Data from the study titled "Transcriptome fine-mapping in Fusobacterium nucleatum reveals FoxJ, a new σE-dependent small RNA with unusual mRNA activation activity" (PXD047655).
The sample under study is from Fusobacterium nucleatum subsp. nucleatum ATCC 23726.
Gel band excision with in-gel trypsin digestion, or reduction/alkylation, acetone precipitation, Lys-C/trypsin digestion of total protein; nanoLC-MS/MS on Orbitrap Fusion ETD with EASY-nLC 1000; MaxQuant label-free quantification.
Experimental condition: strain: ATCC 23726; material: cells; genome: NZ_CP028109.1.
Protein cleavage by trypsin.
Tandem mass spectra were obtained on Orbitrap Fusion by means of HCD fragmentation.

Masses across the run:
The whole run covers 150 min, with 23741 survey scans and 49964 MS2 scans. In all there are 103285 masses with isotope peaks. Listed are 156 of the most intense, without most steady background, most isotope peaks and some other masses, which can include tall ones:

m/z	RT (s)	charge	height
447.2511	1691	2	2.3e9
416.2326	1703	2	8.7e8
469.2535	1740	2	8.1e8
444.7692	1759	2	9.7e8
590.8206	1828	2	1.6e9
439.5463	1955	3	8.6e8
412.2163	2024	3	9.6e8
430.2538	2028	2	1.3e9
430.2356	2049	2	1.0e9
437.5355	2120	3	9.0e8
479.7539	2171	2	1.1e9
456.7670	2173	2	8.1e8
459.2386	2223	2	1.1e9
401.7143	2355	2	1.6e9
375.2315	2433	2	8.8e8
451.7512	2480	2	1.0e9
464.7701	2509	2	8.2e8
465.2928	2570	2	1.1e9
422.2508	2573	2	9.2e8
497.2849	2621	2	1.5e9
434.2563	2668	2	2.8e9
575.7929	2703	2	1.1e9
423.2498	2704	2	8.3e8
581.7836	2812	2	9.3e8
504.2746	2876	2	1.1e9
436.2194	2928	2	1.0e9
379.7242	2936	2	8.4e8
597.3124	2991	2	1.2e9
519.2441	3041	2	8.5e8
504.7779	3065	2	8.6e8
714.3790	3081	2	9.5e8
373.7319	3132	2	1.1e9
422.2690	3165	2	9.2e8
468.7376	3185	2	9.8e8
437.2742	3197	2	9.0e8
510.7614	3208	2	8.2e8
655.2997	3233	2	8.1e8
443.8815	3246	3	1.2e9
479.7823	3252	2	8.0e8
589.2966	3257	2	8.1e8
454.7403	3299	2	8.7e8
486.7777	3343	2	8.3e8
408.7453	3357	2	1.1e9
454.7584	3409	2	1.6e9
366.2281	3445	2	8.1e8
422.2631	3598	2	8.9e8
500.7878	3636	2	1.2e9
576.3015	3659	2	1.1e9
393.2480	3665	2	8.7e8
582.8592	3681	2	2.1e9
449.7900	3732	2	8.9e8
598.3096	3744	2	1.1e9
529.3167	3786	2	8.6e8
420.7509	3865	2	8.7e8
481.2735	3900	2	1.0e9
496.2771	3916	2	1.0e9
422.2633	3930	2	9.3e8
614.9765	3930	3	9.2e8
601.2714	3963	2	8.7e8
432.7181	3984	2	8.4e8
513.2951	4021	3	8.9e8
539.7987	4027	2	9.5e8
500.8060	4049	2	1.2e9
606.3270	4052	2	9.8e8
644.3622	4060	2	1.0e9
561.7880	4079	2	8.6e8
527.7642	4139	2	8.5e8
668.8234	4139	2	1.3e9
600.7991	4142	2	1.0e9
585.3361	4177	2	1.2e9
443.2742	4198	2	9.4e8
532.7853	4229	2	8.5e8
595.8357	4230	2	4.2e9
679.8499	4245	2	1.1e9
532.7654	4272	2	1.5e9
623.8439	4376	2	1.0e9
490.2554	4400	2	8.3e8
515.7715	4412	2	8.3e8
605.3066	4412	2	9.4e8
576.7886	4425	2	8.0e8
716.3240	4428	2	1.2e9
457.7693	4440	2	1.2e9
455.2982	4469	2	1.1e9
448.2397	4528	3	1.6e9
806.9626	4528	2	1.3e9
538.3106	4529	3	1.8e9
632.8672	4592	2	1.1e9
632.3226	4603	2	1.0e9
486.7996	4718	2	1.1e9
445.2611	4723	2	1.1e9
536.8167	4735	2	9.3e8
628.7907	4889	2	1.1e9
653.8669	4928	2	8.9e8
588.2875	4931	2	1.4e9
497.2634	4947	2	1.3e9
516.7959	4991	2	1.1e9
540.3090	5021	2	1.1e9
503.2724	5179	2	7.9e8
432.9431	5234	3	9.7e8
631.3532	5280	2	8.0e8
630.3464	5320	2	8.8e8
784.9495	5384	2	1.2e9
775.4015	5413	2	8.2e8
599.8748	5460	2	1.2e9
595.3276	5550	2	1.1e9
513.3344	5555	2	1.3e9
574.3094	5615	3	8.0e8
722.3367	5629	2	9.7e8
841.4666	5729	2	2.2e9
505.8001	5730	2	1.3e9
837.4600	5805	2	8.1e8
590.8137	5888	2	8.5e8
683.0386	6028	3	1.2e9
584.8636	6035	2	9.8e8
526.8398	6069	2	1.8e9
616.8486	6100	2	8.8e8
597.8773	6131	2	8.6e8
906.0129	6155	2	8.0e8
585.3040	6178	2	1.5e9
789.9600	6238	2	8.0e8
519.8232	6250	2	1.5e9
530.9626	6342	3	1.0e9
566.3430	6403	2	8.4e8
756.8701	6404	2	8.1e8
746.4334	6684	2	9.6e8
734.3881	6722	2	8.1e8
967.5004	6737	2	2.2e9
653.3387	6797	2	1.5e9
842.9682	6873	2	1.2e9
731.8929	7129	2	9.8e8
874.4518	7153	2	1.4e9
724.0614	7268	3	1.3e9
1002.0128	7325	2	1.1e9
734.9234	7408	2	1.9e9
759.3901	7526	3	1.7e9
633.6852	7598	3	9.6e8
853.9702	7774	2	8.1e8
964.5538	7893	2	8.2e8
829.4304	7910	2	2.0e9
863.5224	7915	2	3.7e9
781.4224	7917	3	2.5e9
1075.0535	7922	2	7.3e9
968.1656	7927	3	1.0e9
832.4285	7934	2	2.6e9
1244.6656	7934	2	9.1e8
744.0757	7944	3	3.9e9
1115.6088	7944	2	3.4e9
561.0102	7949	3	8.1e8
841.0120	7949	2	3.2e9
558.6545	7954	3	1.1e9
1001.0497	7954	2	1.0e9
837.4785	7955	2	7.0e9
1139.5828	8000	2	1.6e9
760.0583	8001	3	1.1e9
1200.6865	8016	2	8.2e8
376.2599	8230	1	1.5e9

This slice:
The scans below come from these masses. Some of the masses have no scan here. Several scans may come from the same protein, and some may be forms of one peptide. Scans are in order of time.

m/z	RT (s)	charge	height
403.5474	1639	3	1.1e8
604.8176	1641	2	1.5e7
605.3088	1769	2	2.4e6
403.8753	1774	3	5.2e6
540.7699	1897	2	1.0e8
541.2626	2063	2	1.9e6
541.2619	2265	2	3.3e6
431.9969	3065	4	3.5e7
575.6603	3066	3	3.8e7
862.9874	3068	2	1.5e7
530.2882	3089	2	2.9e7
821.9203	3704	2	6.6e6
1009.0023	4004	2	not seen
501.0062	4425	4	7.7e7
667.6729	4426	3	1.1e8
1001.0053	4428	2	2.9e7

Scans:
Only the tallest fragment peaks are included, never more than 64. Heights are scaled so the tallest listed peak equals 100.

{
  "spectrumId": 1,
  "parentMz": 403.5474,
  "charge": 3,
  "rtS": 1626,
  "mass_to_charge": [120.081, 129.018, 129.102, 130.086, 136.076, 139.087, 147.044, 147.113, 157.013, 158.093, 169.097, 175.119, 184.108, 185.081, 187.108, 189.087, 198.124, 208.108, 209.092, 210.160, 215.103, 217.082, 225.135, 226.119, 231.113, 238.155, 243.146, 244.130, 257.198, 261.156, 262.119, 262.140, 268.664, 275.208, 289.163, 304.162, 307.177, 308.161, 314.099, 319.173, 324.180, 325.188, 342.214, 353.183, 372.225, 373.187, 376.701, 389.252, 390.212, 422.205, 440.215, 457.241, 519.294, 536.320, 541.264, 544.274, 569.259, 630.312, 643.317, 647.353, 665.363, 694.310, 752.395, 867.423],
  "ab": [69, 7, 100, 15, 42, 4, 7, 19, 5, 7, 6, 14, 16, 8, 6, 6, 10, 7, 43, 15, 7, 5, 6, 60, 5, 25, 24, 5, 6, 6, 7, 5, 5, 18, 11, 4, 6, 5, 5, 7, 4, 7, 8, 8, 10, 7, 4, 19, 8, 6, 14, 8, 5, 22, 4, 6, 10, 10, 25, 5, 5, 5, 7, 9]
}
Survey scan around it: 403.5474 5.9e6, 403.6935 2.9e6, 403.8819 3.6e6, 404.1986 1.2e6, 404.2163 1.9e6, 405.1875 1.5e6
Peaks accounted for:
147.113	y1
275.208	y2
389.252	y3
536.320	y4
268.664	y4^2
665.363	y5
752.395	y6
376.701	y6^2
867.423	y7
243.146	b2
342.214	b3
457.241	b4
544.274	b5
129.102	y1-H2O
130.086	y1-NH3
257.198	y2-H2O
372.225	y3-NH3
519.294	y4-NH3
647.353	y5-H2O
324.180	y5-H2O^2
225.135	b2-H2O
226.119	b2-NH3
325.188	b3-NH3
440.215	b4-NH3
187.108	VD-CO internal
189.087	SE-CO internal
215.103	VD internal
217.082	SE internal
262.119	FN internal
390.212	FNK internal
120.081	Imm-F
Peptide call: NKVDSEFNKK - firm
Source protein: Urocanate reductase (HMPREF0397_1462, D5RE27)

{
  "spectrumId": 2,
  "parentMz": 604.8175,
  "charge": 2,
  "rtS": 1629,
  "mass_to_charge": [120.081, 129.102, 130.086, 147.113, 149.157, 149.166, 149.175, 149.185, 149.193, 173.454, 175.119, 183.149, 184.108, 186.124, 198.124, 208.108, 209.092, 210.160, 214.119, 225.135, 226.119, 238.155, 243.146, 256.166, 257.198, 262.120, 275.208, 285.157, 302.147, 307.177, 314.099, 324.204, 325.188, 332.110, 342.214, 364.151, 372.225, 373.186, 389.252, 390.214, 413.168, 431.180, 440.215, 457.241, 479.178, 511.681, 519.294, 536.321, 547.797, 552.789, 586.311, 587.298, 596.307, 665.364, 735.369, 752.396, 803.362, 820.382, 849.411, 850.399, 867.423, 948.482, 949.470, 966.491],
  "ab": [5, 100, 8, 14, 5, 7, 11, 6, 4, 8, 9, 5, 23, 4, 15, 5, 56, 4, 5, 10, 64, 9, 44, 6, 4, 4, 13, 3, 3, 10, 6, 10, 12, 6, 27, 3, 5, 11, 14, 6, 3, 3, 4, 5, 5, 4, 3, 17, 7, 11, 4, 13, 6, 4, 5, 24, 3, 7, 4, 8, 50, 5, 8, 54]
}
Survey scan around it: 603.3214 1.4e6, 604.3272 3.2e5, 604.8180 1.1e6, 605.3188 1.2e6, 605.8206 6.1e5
The same neutral mass as scan 1, at another charge and at about the same time. Shared peaks include that scan's b4, y1, y2, y3, y4, y5, y6 and y7.
Peaks accounted for:
147.113	y1
275.208	y2
389.252	y3
536.321	y4
665.364	y5
752.396	y6
867.423	y7
966.491	y8
547.797	y9^2
243.146	b2
342.214	b3
457.241	b4
820.382	b7
129.102	y1-H2O
130.086	y1-NH3
257.198	y2-H2O
372.225	y3-NH3
519.294	y4-NH3
735.369	y6-NH3
849.411	y7-H2O
850.399	y7-NH3
948.482	y8-H2O
949.470	y8-NH3
225.135	b2-H2O
226.119	b2-NH3
324.204	b3-H2O
325.188	b3-NH3
440.215	b4-NH3
803.362	b7-NH3
596.307	precursor-NH3^2
262.120	FN internal
314.099	DSE-H2O internal
332.110	DSE internal
364.151	SEF internal
390.214	FNK internal
431.180	VDSE internal
479.178	DSEF internal
120.081	Imm-F
Peptide call: NKVDSEFNKK - firm
Source protein: Urocanate reductase (HMPREF0397_1462, D5RE27)

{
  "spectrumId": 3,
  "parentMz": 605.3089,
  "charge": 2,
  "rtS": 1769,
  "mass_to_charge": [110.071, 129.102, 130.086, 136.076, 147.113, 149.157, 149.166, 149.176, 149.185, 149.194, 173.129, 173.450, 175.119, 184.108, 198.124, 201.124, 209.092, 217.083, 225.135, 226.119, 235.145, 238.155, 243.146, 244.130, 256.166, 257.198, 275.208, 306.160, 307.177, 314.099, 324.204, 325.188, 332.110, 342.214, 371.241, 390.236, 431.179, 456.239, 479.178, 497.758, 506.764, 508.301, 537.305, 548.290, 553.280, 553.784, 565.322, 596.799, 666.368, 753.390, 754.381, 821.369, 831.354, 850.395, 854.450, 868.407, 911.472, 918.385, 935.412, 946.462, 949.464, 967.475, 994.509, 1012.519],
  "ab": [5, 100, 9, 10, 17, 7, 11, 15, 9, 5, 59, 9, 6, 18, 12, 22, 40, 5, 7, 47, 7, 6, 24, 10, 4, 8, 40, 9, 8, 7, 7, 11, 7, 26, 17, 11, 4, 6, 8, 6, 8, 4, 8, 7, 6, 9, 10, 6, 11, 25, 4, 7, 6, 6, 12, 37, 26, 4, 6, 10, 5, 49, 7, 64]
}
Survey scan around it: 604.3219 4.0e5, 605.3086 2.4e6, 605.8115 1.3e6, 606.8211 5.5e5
Against scan 2, the neutral mass is about 0.98 Da heavier. The peaks in common include scan 2's b2, b3, y1 and y2. Moved by the same mass, divided by the ion's charge: scan 2's y3 to 390.236, y4 to 537.305, y7 to 868.407, y8 to 967.475, y9^2 to 548.290.
Peaks accounted for:
147.113	y1
275.208	y2
390.236	y3
537.305	y4
868.407	y7
967.475	y8
548.290	y9^2
243.146	b2
342.214	b3
935.412	b8
129.102	y1-H2O
130.086	y1-NH3
257.198	y2-H2O
850.395	y7-H2O
949.464	y8-H2O
225.135	b2-H2O
226.119	b2-NH3
324.204	b3-H2O
325.188	b3-NH3
918.385	b8-NH3
596.799	precursor-NH3^2
314.099	DSE-H2O internal
332.110	DSE internal
431.179	VDSE internal
479.178	DSEF internal
Peptide call: NKVDSEFN[Deamidated]KK - firm
Source protein: Urocanate reductase (HMPREF0397_1462, D5RE27)

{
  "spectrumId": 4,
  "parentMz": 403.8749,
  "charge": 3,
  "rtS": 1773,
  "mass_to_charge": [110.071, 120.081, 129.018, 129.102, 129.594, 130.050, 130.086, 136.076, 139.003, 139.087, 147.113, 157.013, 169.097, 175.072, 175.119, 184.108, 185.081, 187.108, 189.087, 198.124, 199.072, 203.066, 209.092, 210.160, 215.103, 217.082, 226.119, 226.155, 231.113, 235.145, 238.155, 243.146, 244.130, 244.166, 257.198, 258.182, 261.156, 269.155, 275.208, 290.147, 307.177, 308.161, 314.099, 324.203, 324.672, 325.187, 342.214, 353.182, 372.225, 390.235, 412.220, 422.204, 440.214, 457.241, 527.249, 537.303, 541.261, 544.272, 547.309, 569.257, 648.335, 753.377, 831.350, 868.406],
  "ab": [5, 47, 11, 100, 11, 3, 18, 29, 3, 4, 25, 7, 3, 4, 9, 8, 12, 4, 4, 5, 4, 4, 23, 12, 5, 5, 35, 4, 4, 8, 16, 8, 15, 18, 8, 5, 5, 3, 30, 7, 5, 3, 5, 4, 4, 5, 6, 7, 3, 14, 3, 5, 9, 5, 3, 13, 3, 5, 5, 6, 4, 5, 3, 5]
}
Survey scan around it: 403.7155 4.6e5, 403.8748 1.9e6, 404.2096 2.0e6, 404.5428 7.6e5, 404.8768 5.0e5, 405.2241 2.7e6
Same neutral mass as scan 3, at another charge and at about the same time. Recurring here: scan 3's b2, b3, y1, y2, y3, y4 and y7.
Peaks accounted for:
147.113	y1
275.208	y2
390.235	y3
537.303	y4
269.155	y4^2
753.377	y6
868.406	y7
243.146	b2
342.214	b3
457.241	b4
544.272	b5
129.102	y1-H2O
130.086	y1-NH3
257.198	y2-H2O
258.182	y2-NH3
129.594	y2-NH3^2
372.225	y3-H2O
187.108	y3-NH3^2
648.335	y5-H2O
324.672	y5-H2O^2
226.119	b2-NH3
324.203	b3-H2O
325.187	b3-NH3
440.214	b4-NH3
527.249	b5-NH3
175.072	DS-CO internal
189.087	SE-CO internal
199.072	SE-H2O internal
203.066	DS internal
215.103	VD internal
217.082	SE internal
244.130	N[Deamidated]K internal
120.081	Imm-F
Peptide call: NKVDSEFN[Deamidated]KK - firm
Source protein: Urocanate reductase (HMPREF0397_1462, D5RE27)

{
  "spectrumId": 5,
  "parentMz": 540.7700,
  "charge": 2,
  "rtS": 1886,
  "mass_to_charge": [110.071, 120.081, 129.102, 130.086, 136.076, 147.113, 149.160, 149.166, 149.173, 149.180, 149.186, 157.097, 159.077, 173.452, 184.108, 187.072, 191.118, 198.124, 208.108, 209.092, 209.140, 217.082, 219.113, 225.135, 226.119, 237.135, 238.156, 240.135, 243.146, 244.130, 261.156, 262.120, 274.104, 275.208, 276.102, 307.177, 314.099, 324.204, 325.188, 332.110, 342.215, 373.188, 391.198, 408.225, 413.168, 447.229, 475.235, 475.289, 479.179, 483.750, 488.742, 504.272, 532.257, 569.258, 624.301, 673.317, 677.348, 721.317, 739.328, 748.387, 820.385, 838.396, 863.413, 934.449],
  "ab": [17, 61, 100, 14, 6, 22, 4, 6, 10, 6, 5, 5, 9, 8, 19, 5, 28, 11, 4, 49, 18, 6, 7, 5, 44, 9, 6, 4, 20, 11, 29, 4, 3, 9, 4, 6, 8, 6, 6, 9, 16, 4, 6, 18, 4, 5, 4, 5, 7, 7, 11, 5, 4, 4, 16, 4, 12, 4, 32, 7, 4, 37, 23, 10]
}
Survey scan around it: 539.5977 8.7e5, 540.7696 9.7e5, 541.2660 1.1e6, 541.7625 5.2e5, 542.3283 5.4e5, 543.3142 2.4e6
Compared with scan 1, the neutral mass is about 128.09 Da lighter. Recurring here: scan 1's b2, b3 and y1. Shifted by that mass: that scan's y3 to 261.156 (y2 here), y4 to 408.225 (y3 here), y6 to 624.301 (y5 here), y7 to 739.328 (y6 here).
Peaks accounted for:
147.113	y1
261.156	y2
408.225	y3
624.301	y5
739.328	y6
838.396	y7
483.750	y8^2
243.146	b2
342.215	b3
673.317	b6
820.385	b7
129.102	y1-H2O
130.086	y1-NH3
244.130	y2-NH3
391.198	y3-NH3
721.317	y6-H2O
475.235	y8-NH3^2
225.135	b2-H2O
226.119	b2-NH3
324.204	b3-H2O
325.188	b3-NH3
532.257	precursor-NH3^2
217.082	SE internal
262.120	FN internal
314.099	DSE-H2O internal
332.110	DSE internal
479.179	DSEF internal
120.081	Imm-F
Peptide call: NKVDSEFNK - firm
Source protein: Urocanate reductase (HMPREF0397_1462, D5RE27)

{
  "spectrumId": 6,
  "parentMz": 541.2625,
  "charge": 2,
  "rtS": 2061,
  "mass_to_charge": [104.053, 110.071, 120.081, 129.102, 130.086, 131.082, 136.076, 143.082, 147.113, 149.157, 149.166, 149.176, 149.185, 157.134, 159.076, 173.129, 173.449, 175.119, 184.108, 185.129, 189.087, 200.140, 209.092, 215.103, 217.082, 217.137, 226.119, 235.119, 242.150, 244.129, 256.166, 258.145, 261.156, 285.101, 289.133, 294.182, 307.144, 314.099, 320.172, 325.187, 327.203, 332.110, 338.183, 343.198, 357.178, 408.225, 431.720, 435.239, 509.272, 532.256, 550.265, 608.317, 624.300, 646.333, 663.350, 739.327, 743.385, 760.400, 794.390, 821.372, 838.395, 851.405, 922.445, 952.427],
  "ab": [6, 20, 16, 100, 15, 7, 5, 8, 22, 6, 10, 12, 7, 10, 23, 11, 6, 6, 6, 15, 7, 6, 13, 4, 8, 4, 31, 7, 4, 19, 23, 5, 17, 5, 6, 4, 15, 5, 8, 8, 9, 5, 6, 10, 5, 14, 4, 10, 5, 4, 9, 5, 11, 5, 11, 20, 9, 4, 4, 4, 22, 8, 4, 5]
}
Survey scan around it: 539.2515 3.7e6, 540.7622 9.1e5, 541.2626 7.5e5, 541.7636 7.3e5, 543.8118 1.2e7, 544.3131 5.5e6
Against scan 5, this peptide measures about 0.99 Da heavier. Recurring here: that scan's y1, y2, y3, y5, y6 and y7. Shifted by that mass: scan 5's b2 to 244.129, b3 to 343.198, b7 to 821.372.
Peaks accounted for:
147.113	y1
261.156	y2
408.225	y3
624.300	y5
739.327	y6
838.395	y7
244.129	b2
343.198	b3
821.372	b7
129.102	y1-H2O
130.086	y1-NH3
226.119	b2-H2O
325.187	b3-H2O
532.256	precursor-H2O^2
314.099	DSE-H2O internal
332.110	DSE internal
120.081	Imm-F
Peptide call: N[Deamidated]KVDSEFNK - firm
Source protein: Urocanate reductase (HMPREF0397_1462, D5RE27)

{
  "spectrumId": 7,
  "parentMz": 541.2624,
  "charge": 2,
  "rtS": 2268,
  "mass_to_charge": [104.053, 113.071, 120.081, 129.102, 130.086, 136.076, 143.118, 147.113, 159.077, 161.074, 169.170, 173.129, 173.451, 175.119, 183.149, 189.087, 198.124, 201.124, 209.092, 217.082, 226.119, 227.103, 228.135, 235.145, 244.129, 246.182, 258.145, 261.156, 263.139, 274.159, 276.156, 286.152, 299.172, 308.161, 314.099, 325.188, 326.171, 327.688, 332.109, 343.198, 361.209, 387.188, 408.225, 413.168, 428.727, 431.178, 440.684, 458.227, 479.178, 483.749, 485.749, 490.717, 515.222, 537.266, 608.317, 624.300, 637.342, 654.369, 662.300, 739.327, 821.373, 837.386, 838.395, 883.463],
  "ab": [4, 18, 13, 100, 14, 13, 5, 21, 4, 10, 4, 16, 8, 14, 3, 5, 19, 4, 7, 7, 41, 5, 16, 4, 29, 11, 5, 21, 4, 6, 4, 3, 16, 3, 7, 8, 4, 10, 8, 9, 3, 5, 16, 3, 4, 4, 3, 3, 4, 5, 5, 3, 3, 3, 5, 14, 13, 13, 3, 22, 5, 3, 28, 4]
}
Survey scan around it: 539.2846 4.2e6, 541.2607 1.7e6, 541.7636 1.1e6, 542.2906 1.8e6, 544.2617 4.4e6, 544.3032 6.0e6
The same precursor as scan 6, but 3 min later. Recurring here: scan 6's b3, b7, y1, y2, y3, y5, y6 and y7.
Peaks accounted for:
147.113	y1
261.156	y2
408.225	y3
537.266	y4
624.300	y5
739.327	y6
838.395	y7
483.749	y8^2
244.129	b2
343.198	b3
458.227	b4
821.373	b7
129.102	y1-H2O
130.086	y1-NH3
226.119	b2-H2O
227.103	b2-NH3
325.188	b3-H2O
326.171	b3-NH3
314.099	DSE-H2O internal
332.109	DSE internal
431.178	VDSE internal
479.178	DSEF internal
120.081	Imm-F
Peptide call: N[Deamidated]KVDSEFNK - firm
Source protein: Urocanate reductase (HMPREF0397_1462, D5RE27)

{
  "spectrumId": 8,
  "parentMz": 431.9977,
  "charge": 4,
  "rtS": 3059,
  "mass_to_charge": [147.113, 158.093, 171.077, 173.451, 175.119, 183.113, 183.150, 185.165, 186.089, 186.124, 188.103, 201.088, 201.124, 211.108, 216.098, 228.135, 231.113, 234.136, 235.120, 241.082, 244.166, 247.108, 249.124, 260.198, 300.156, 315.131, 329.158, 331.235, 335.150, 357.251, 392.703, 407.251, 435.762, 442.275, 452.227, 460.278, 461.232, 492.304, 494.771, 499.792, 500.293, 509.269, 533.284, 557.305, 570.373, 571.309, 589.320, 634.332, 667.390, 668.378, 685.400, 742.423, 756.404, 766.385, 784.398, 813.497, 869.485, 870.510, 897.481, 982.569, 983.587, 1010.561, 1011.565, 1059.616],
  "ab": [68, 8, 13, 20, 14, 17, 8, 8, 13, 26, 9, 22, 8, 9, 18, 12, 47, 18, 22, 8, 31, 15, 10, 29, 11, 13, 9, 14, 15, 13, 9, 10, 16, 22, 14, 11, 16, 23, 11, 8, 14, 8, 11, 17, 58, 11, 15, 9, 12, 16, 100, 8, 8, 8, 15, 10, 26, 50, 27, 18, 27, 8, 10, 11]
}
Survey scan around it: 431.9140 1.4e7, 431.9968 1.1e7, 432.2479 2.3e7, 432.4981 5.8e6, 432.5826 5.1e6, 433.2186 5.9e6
Peaks accounted for:
147.113	y1
260.198	y2
357.251	y3
570.373	y5
685.400	y6
813.497	y7
407.251	y7^2
870.510	y8
435.762	y8^2
492.304	y9^2
228.135	b2
668.378	y6-NH3
211.108	b2-NH3
300.156	AEV internal
315.131	NAE internal
329.158	N[Deamidated]GR internal
Peptide call: INTNAEVLGKN[Deamidated]GRPIK - firm
Source protein: Urocanate reductase (HMPREF0397_1462, D5RE27)

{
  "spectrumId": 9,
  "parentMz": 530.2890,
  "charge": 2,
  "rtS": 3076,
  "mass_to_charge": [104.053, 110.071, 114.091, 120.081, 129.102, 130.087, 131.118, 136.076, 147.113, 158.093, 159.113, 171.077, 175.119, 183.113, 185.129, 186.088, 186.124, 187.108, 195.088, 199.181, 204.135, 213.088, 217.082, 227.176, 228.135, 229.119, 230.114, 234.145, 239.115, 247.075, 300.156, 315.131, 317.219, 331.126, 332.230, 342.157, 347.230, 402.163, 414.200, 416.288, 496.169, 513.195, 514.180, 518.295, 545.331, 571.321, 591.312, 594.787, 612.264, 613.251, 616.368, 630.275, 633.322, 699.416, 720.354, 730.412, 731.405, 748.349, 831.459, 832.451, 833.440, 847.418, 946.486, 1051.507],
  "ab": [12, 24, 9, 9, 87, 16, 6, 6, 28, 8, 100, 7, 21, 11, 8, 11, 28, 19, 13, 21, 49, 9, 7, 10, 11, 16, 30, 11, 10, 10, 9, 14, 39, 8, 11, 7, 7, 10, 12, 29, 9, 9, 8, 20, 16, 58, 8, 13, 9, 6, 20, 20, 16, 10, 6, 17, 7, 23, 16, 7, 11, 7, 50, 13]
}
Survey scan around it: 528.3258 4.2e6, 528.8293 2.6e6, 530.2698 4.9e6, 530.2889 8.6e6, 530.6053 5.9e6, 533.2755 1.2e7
Peaks accounted for:
147.113	y1
204.135	y2
317.219	y3
416.288	y4
545.331	y5
616.368	y6
730.412	y7
831.459	y8
946.486	y9
229.119	b2
129.102	y1-H2O
130.087	y1-NH3
186.124	y2-H2O
187.108	y2-NH3
300.156	AEV internal
315.131	NAE internal
331.126	N[Deamidated]TN internal
402.163	N[Deamidated]TNA internal
414.200	NAEV internal
Peptide call: IN[Deamidated]TNAEVLGK - firm
Source protein: Urocanate reductase (HMPREF0397_1462, D5RE27)

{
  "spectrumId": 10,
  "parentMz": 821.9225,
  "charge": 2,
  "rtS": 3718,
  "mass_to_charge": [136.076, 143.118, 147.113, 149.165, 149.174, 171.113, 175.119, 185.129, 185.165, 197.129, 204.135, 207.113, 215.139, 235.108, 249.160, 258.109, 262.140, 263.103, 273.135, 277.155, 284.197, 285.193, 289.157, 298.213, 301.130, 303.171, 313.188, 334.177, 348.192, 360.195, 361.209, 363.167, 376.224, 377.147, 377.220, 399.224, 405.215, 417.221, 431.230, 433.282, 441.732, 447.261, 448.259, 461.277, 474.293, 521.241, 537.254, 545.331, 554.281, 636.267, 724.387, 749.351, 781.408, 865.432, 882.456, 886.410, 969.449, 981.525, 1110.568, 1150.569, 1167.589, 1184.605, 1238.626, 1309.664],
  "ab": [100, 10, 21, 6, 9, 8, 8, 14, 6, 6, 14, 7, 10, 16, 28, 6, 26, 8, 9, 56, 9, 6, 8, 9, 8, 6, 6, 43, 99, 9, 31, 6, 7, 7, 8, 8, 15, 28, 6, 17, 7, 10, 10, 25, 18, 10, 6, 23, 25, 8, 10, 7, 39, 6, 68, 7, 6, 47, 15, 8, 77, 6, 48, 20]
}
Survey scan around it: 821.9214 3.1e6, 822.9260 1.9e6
Peaks accounted for:
175.119	y1
417.221	y4
554.281	y5
724.387	y7
781.408	y8
882.456	y9
441.732	y9^2
981.525	y10
1110.568	y11
1167.589	y12
1238.626	y13
1309.664	y14
171.113	b2
334.177	b3
405.215	b4
537.254	y5-NH3
865.432	y9-NH3
1150.569	y12-NH3
143.118	a2
377.220	a4
207.113	YA-CO internal
235.108	YA internal
249.160	LY-CO internal
258.109	AGE internal
277.155	LY internal
348.192	LYA internal
363.167	YAAG internal
136.076	Imm-Y
Peptide call: GLYAAGEVTGGIHGANR - firm
Source protein: Urocanate reductase (HMPREF0397_1462, D5RE27)

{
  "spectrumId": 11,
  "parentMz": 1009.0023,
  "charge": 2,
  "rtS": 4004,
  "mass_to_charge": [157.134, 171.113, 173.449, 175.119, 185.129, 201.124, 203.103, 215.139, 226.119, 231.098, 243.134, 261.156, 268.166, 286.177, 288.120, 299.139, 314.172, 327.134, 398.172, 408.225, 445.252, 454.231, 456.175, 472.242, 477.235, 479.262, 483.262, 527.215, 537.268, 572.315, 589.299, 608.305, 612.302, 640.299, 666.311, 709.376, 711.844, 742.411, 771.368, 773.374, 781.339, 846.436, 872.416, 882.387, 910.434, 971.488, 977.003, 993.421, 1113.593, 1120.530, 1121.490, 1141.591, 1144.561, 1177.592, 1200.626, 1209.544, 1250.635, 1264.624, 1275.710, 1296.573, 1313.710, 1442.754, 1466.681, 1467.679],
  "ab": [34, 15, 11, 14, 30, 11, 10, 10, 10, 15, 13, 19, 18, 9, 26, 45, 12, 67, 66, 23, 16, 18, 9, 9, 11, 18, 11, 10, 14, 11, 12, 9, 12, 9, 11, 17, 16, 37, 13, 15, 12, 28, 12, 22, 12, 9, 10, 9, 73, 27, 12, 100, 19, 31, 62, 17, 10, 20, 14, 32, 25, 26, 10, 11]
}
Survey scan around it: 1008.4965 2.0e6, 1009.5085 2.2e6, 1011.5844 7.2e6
Peaks accounted for:
175.119	y1
773.374	y7
910.434	y8
1177.592	y11
589.299	y11^2
1264.624	y12
327.134	b2
398.172	b3
640.299	b5
872.416	b16^2
572.315	y6-CH4SO
709.376	y7-CH4SO
846.436	y8-CH4SO
1113.593	y11-CH4SO
1200.626	y12-CH4SO
1313.710	y13-CH4SO
1442.754	y14-CH4SO
299.139	a2
612.302	a5
977.003	precursor-CH4SO^2
268.166	PAV internal
314.172	AIE internal
477.235	YAIE internal
Peptide call: YYAIEISPAVHHTM[Oxidation]GGVR - firm
Source protein: Urocanate reductase (HMPREF0397_1462, D5RE27)

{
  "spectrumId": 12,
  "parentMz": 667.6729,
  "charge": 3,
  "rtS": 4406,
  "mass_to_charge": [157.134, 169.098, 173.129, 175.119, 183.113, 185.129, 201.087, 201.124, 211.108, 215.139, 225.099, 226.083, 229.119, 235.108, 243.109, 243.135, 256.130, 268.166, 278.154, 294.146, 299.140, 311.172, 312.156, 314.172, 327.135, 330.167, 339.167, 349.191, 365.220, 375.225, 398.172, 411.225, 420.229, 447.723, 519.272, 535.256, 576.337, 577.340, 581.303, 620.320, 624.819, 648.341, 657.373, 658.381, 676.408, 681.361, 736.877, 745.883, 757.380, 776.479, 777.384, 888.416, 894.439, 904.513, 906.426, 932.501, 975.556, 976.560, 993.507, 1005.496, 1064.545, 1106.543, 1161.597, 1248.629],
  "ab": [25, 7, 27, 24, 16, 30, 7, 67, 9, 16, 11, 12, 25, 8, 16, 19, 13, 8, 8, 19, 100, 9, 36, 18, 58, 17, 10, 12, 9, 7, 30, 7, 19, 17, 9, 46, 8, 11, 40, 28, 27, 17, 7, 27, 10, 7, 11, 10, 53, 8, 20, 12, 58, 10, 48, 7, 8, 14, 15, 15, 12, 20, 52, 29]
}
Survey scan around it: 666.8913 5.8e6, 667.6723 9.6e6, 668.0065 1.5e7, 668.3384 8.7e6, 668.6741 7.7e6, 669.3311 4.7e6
Against scan 11, the neutral mass is about 15.99 Da lighter. The peaks in common include that scan's b2, b3 and y1. Moved by the same mass, divided by the ion's charge: scan 11's y7 to 757.380, y8 to 894.439, y11 to 1161.597, y11^2 to 581.303, y12 to 1248.629.
Peaks accounted for:
175.119	y1
519.272	y5
620.320	y6
757.380	y7
894.439	y8
447.723	y8^2
993.507	y9
1064.545	y10
1161.597	y11
581.303	y11^2
1248.629	y12
624.819	y12^2
681.361	y13^2
745.883	y14^2
327.135	b2
398.172	b3
736.877	y14-H2O^2
299.140	a2
157.134	AI-CO internal
169.098	PA internal
173.129	IS-CO internal
183.113	IS-H2O internal
185.129	AI internal
201.124	IS internal
215.139	IE-CO internal
235.108	YA internal
243.135	IE internal
256.130	SPA internal
268.166	PAV internal
312.156	EIS-H2O internal
314.172	AIE internal
330.167	EIS internal
Peptide call: YYAIEISPAVHHTMGGVR - firm
Source protein: Urocanate reductase (HMPREF0397_1462, D5RE27)

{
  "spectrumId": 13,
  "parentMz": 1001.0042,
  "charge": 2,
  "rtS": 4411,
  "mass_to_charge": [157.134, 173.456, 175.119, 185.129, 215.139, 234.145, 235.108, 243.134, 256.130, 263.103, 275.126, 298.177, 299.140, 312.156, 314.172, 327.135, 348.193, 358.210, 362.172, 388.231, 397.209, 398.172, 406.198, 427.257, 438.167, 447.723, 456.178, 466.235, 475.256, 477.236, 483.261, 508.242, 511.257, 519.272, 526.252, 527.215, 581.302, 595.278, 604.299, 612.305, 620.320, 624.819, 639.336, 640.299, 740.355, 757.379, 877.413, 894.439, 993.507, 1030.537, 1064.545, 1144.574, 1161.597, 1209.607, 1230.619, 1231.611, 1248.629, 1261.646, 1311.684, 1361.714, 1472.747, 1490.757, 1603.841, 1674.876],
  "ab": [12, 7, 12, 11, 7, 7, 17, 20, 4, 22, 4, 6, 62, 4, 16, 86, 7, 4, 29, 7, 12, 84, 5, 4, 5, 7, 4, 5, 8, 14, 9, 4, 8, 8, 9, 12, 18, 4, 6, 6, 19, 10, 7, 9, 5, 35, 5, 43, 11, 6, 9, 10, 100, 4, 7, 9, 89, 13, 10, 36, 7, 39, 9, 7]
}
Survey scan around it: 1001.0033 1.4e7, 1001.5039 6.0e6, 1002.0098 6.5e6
The same neutral mass as scan 12, in a different charge state and at about the same time. The peaks in common include that scan's y7, y8, y9, y10, y11, y11^2, y12 and y12^2.
Peaks accounted for:
175.119	y1
388.231	y4
519.272	y5
620.320	y6
757.379	y7
894.439	y8
993.507	y9
1064.545	y10
1161.597	y11
581.302	y11^2
1248.629	y12
624.819	y12^2
1361.714	y13
1490.757	y14
1603.841	y15
1674.876	y16
327.135	b2
398.172	b3
511.257	b4
640.299	b5
740.355	y7-NH3
877.413	y8-NH3
1144.574	y11-NH3
1230.619	y12-H2O
1231.611	y12-NH3
1472.747	y14-H2O
299.140	a2
483.261	a4
612.305	a5
157.134	AI-CO internal
185.129	AI internal
215.139	IE-CO internal
235.108	YA internal
243.134	IE internal
256.130	SPA internal
275.126	HH internal
298.177	ISP internal
314.172	AIE internal
348.193	YAI internal
427.257	AIEI internal
477.236	YAIE internal
Peptide call: YYAIEISPAVHHTMGGVR - firm
Source protein: Urocanate reductase (HMPREF0397_1462, D5RE27)

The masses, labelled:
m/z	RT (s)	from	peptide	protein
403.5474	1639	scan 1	NKVDSEFNKK	Urocanate reductase (D5RE27)
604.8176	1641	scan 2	NKVDSEFNKK	Urocanate reductase (D5RE27)
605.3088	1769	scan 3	NKVDSEFN[Deamidated]KK	Urocanate reductase (D5RE27)
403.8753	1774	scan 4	NKVDSEFN[Deamidated]KK	Urocanate reductase (D5RE27)
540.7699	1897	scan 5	NKVDSEFNK	Urocanate reductase (D5RE27)
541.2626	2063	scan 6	N[Deamidated]KVDSEFNK	Urocanate reductase (D5RE27)
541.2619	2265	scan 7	N[Deamidated]KVDSEFNK	Urocanate reductase (D5RE27)
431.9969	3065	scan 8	INTNAEVLGKN[Deamidated]GRPIK	Urocanate reductase (D5RE27)
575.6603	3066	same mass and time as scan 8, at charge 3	INTNAEVLGKN[Deamidated]GRPIK	Urocanate reductase (D5RE27)
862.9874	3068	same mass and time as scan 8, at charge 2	INTNAEVLGKN[Deamidated]GRPIK	Urocanate reductase (D5RE27)
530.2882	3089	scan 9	IN[Deamidated]TNAEVLGK	Urocanate reductase (D5RE27)
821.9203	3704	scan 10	GLYAAGEVTGGIHGANR	Urocanate reductase (D5RE27)
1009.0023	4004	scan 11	YYAIEISPAVHHTM[Oxidation]GGVR	Urocanate reductase (D5RE27)
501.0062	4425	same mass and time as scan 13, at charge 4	YYAIEISPAVHHTMGGVR	Urocanate reductase (D5RE27)
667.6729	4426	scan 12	YYAIEISPAVHHTMGGVR	Urocanate reductase (D5RE27)
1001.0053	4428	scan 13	YYAIEISPAVHHTMGGVR	Urocanate reductase (D5RE27)

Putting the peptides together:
- Scans 1, 2, 3, 4, 5, 6, 7, 8, 9, 10, 11, 12 and 13: 6 peptides of Urocanate reductase (HMPREF0397_1462, D5RE27). These scans cover residues 479-488 and 499-549 of its 577 residues.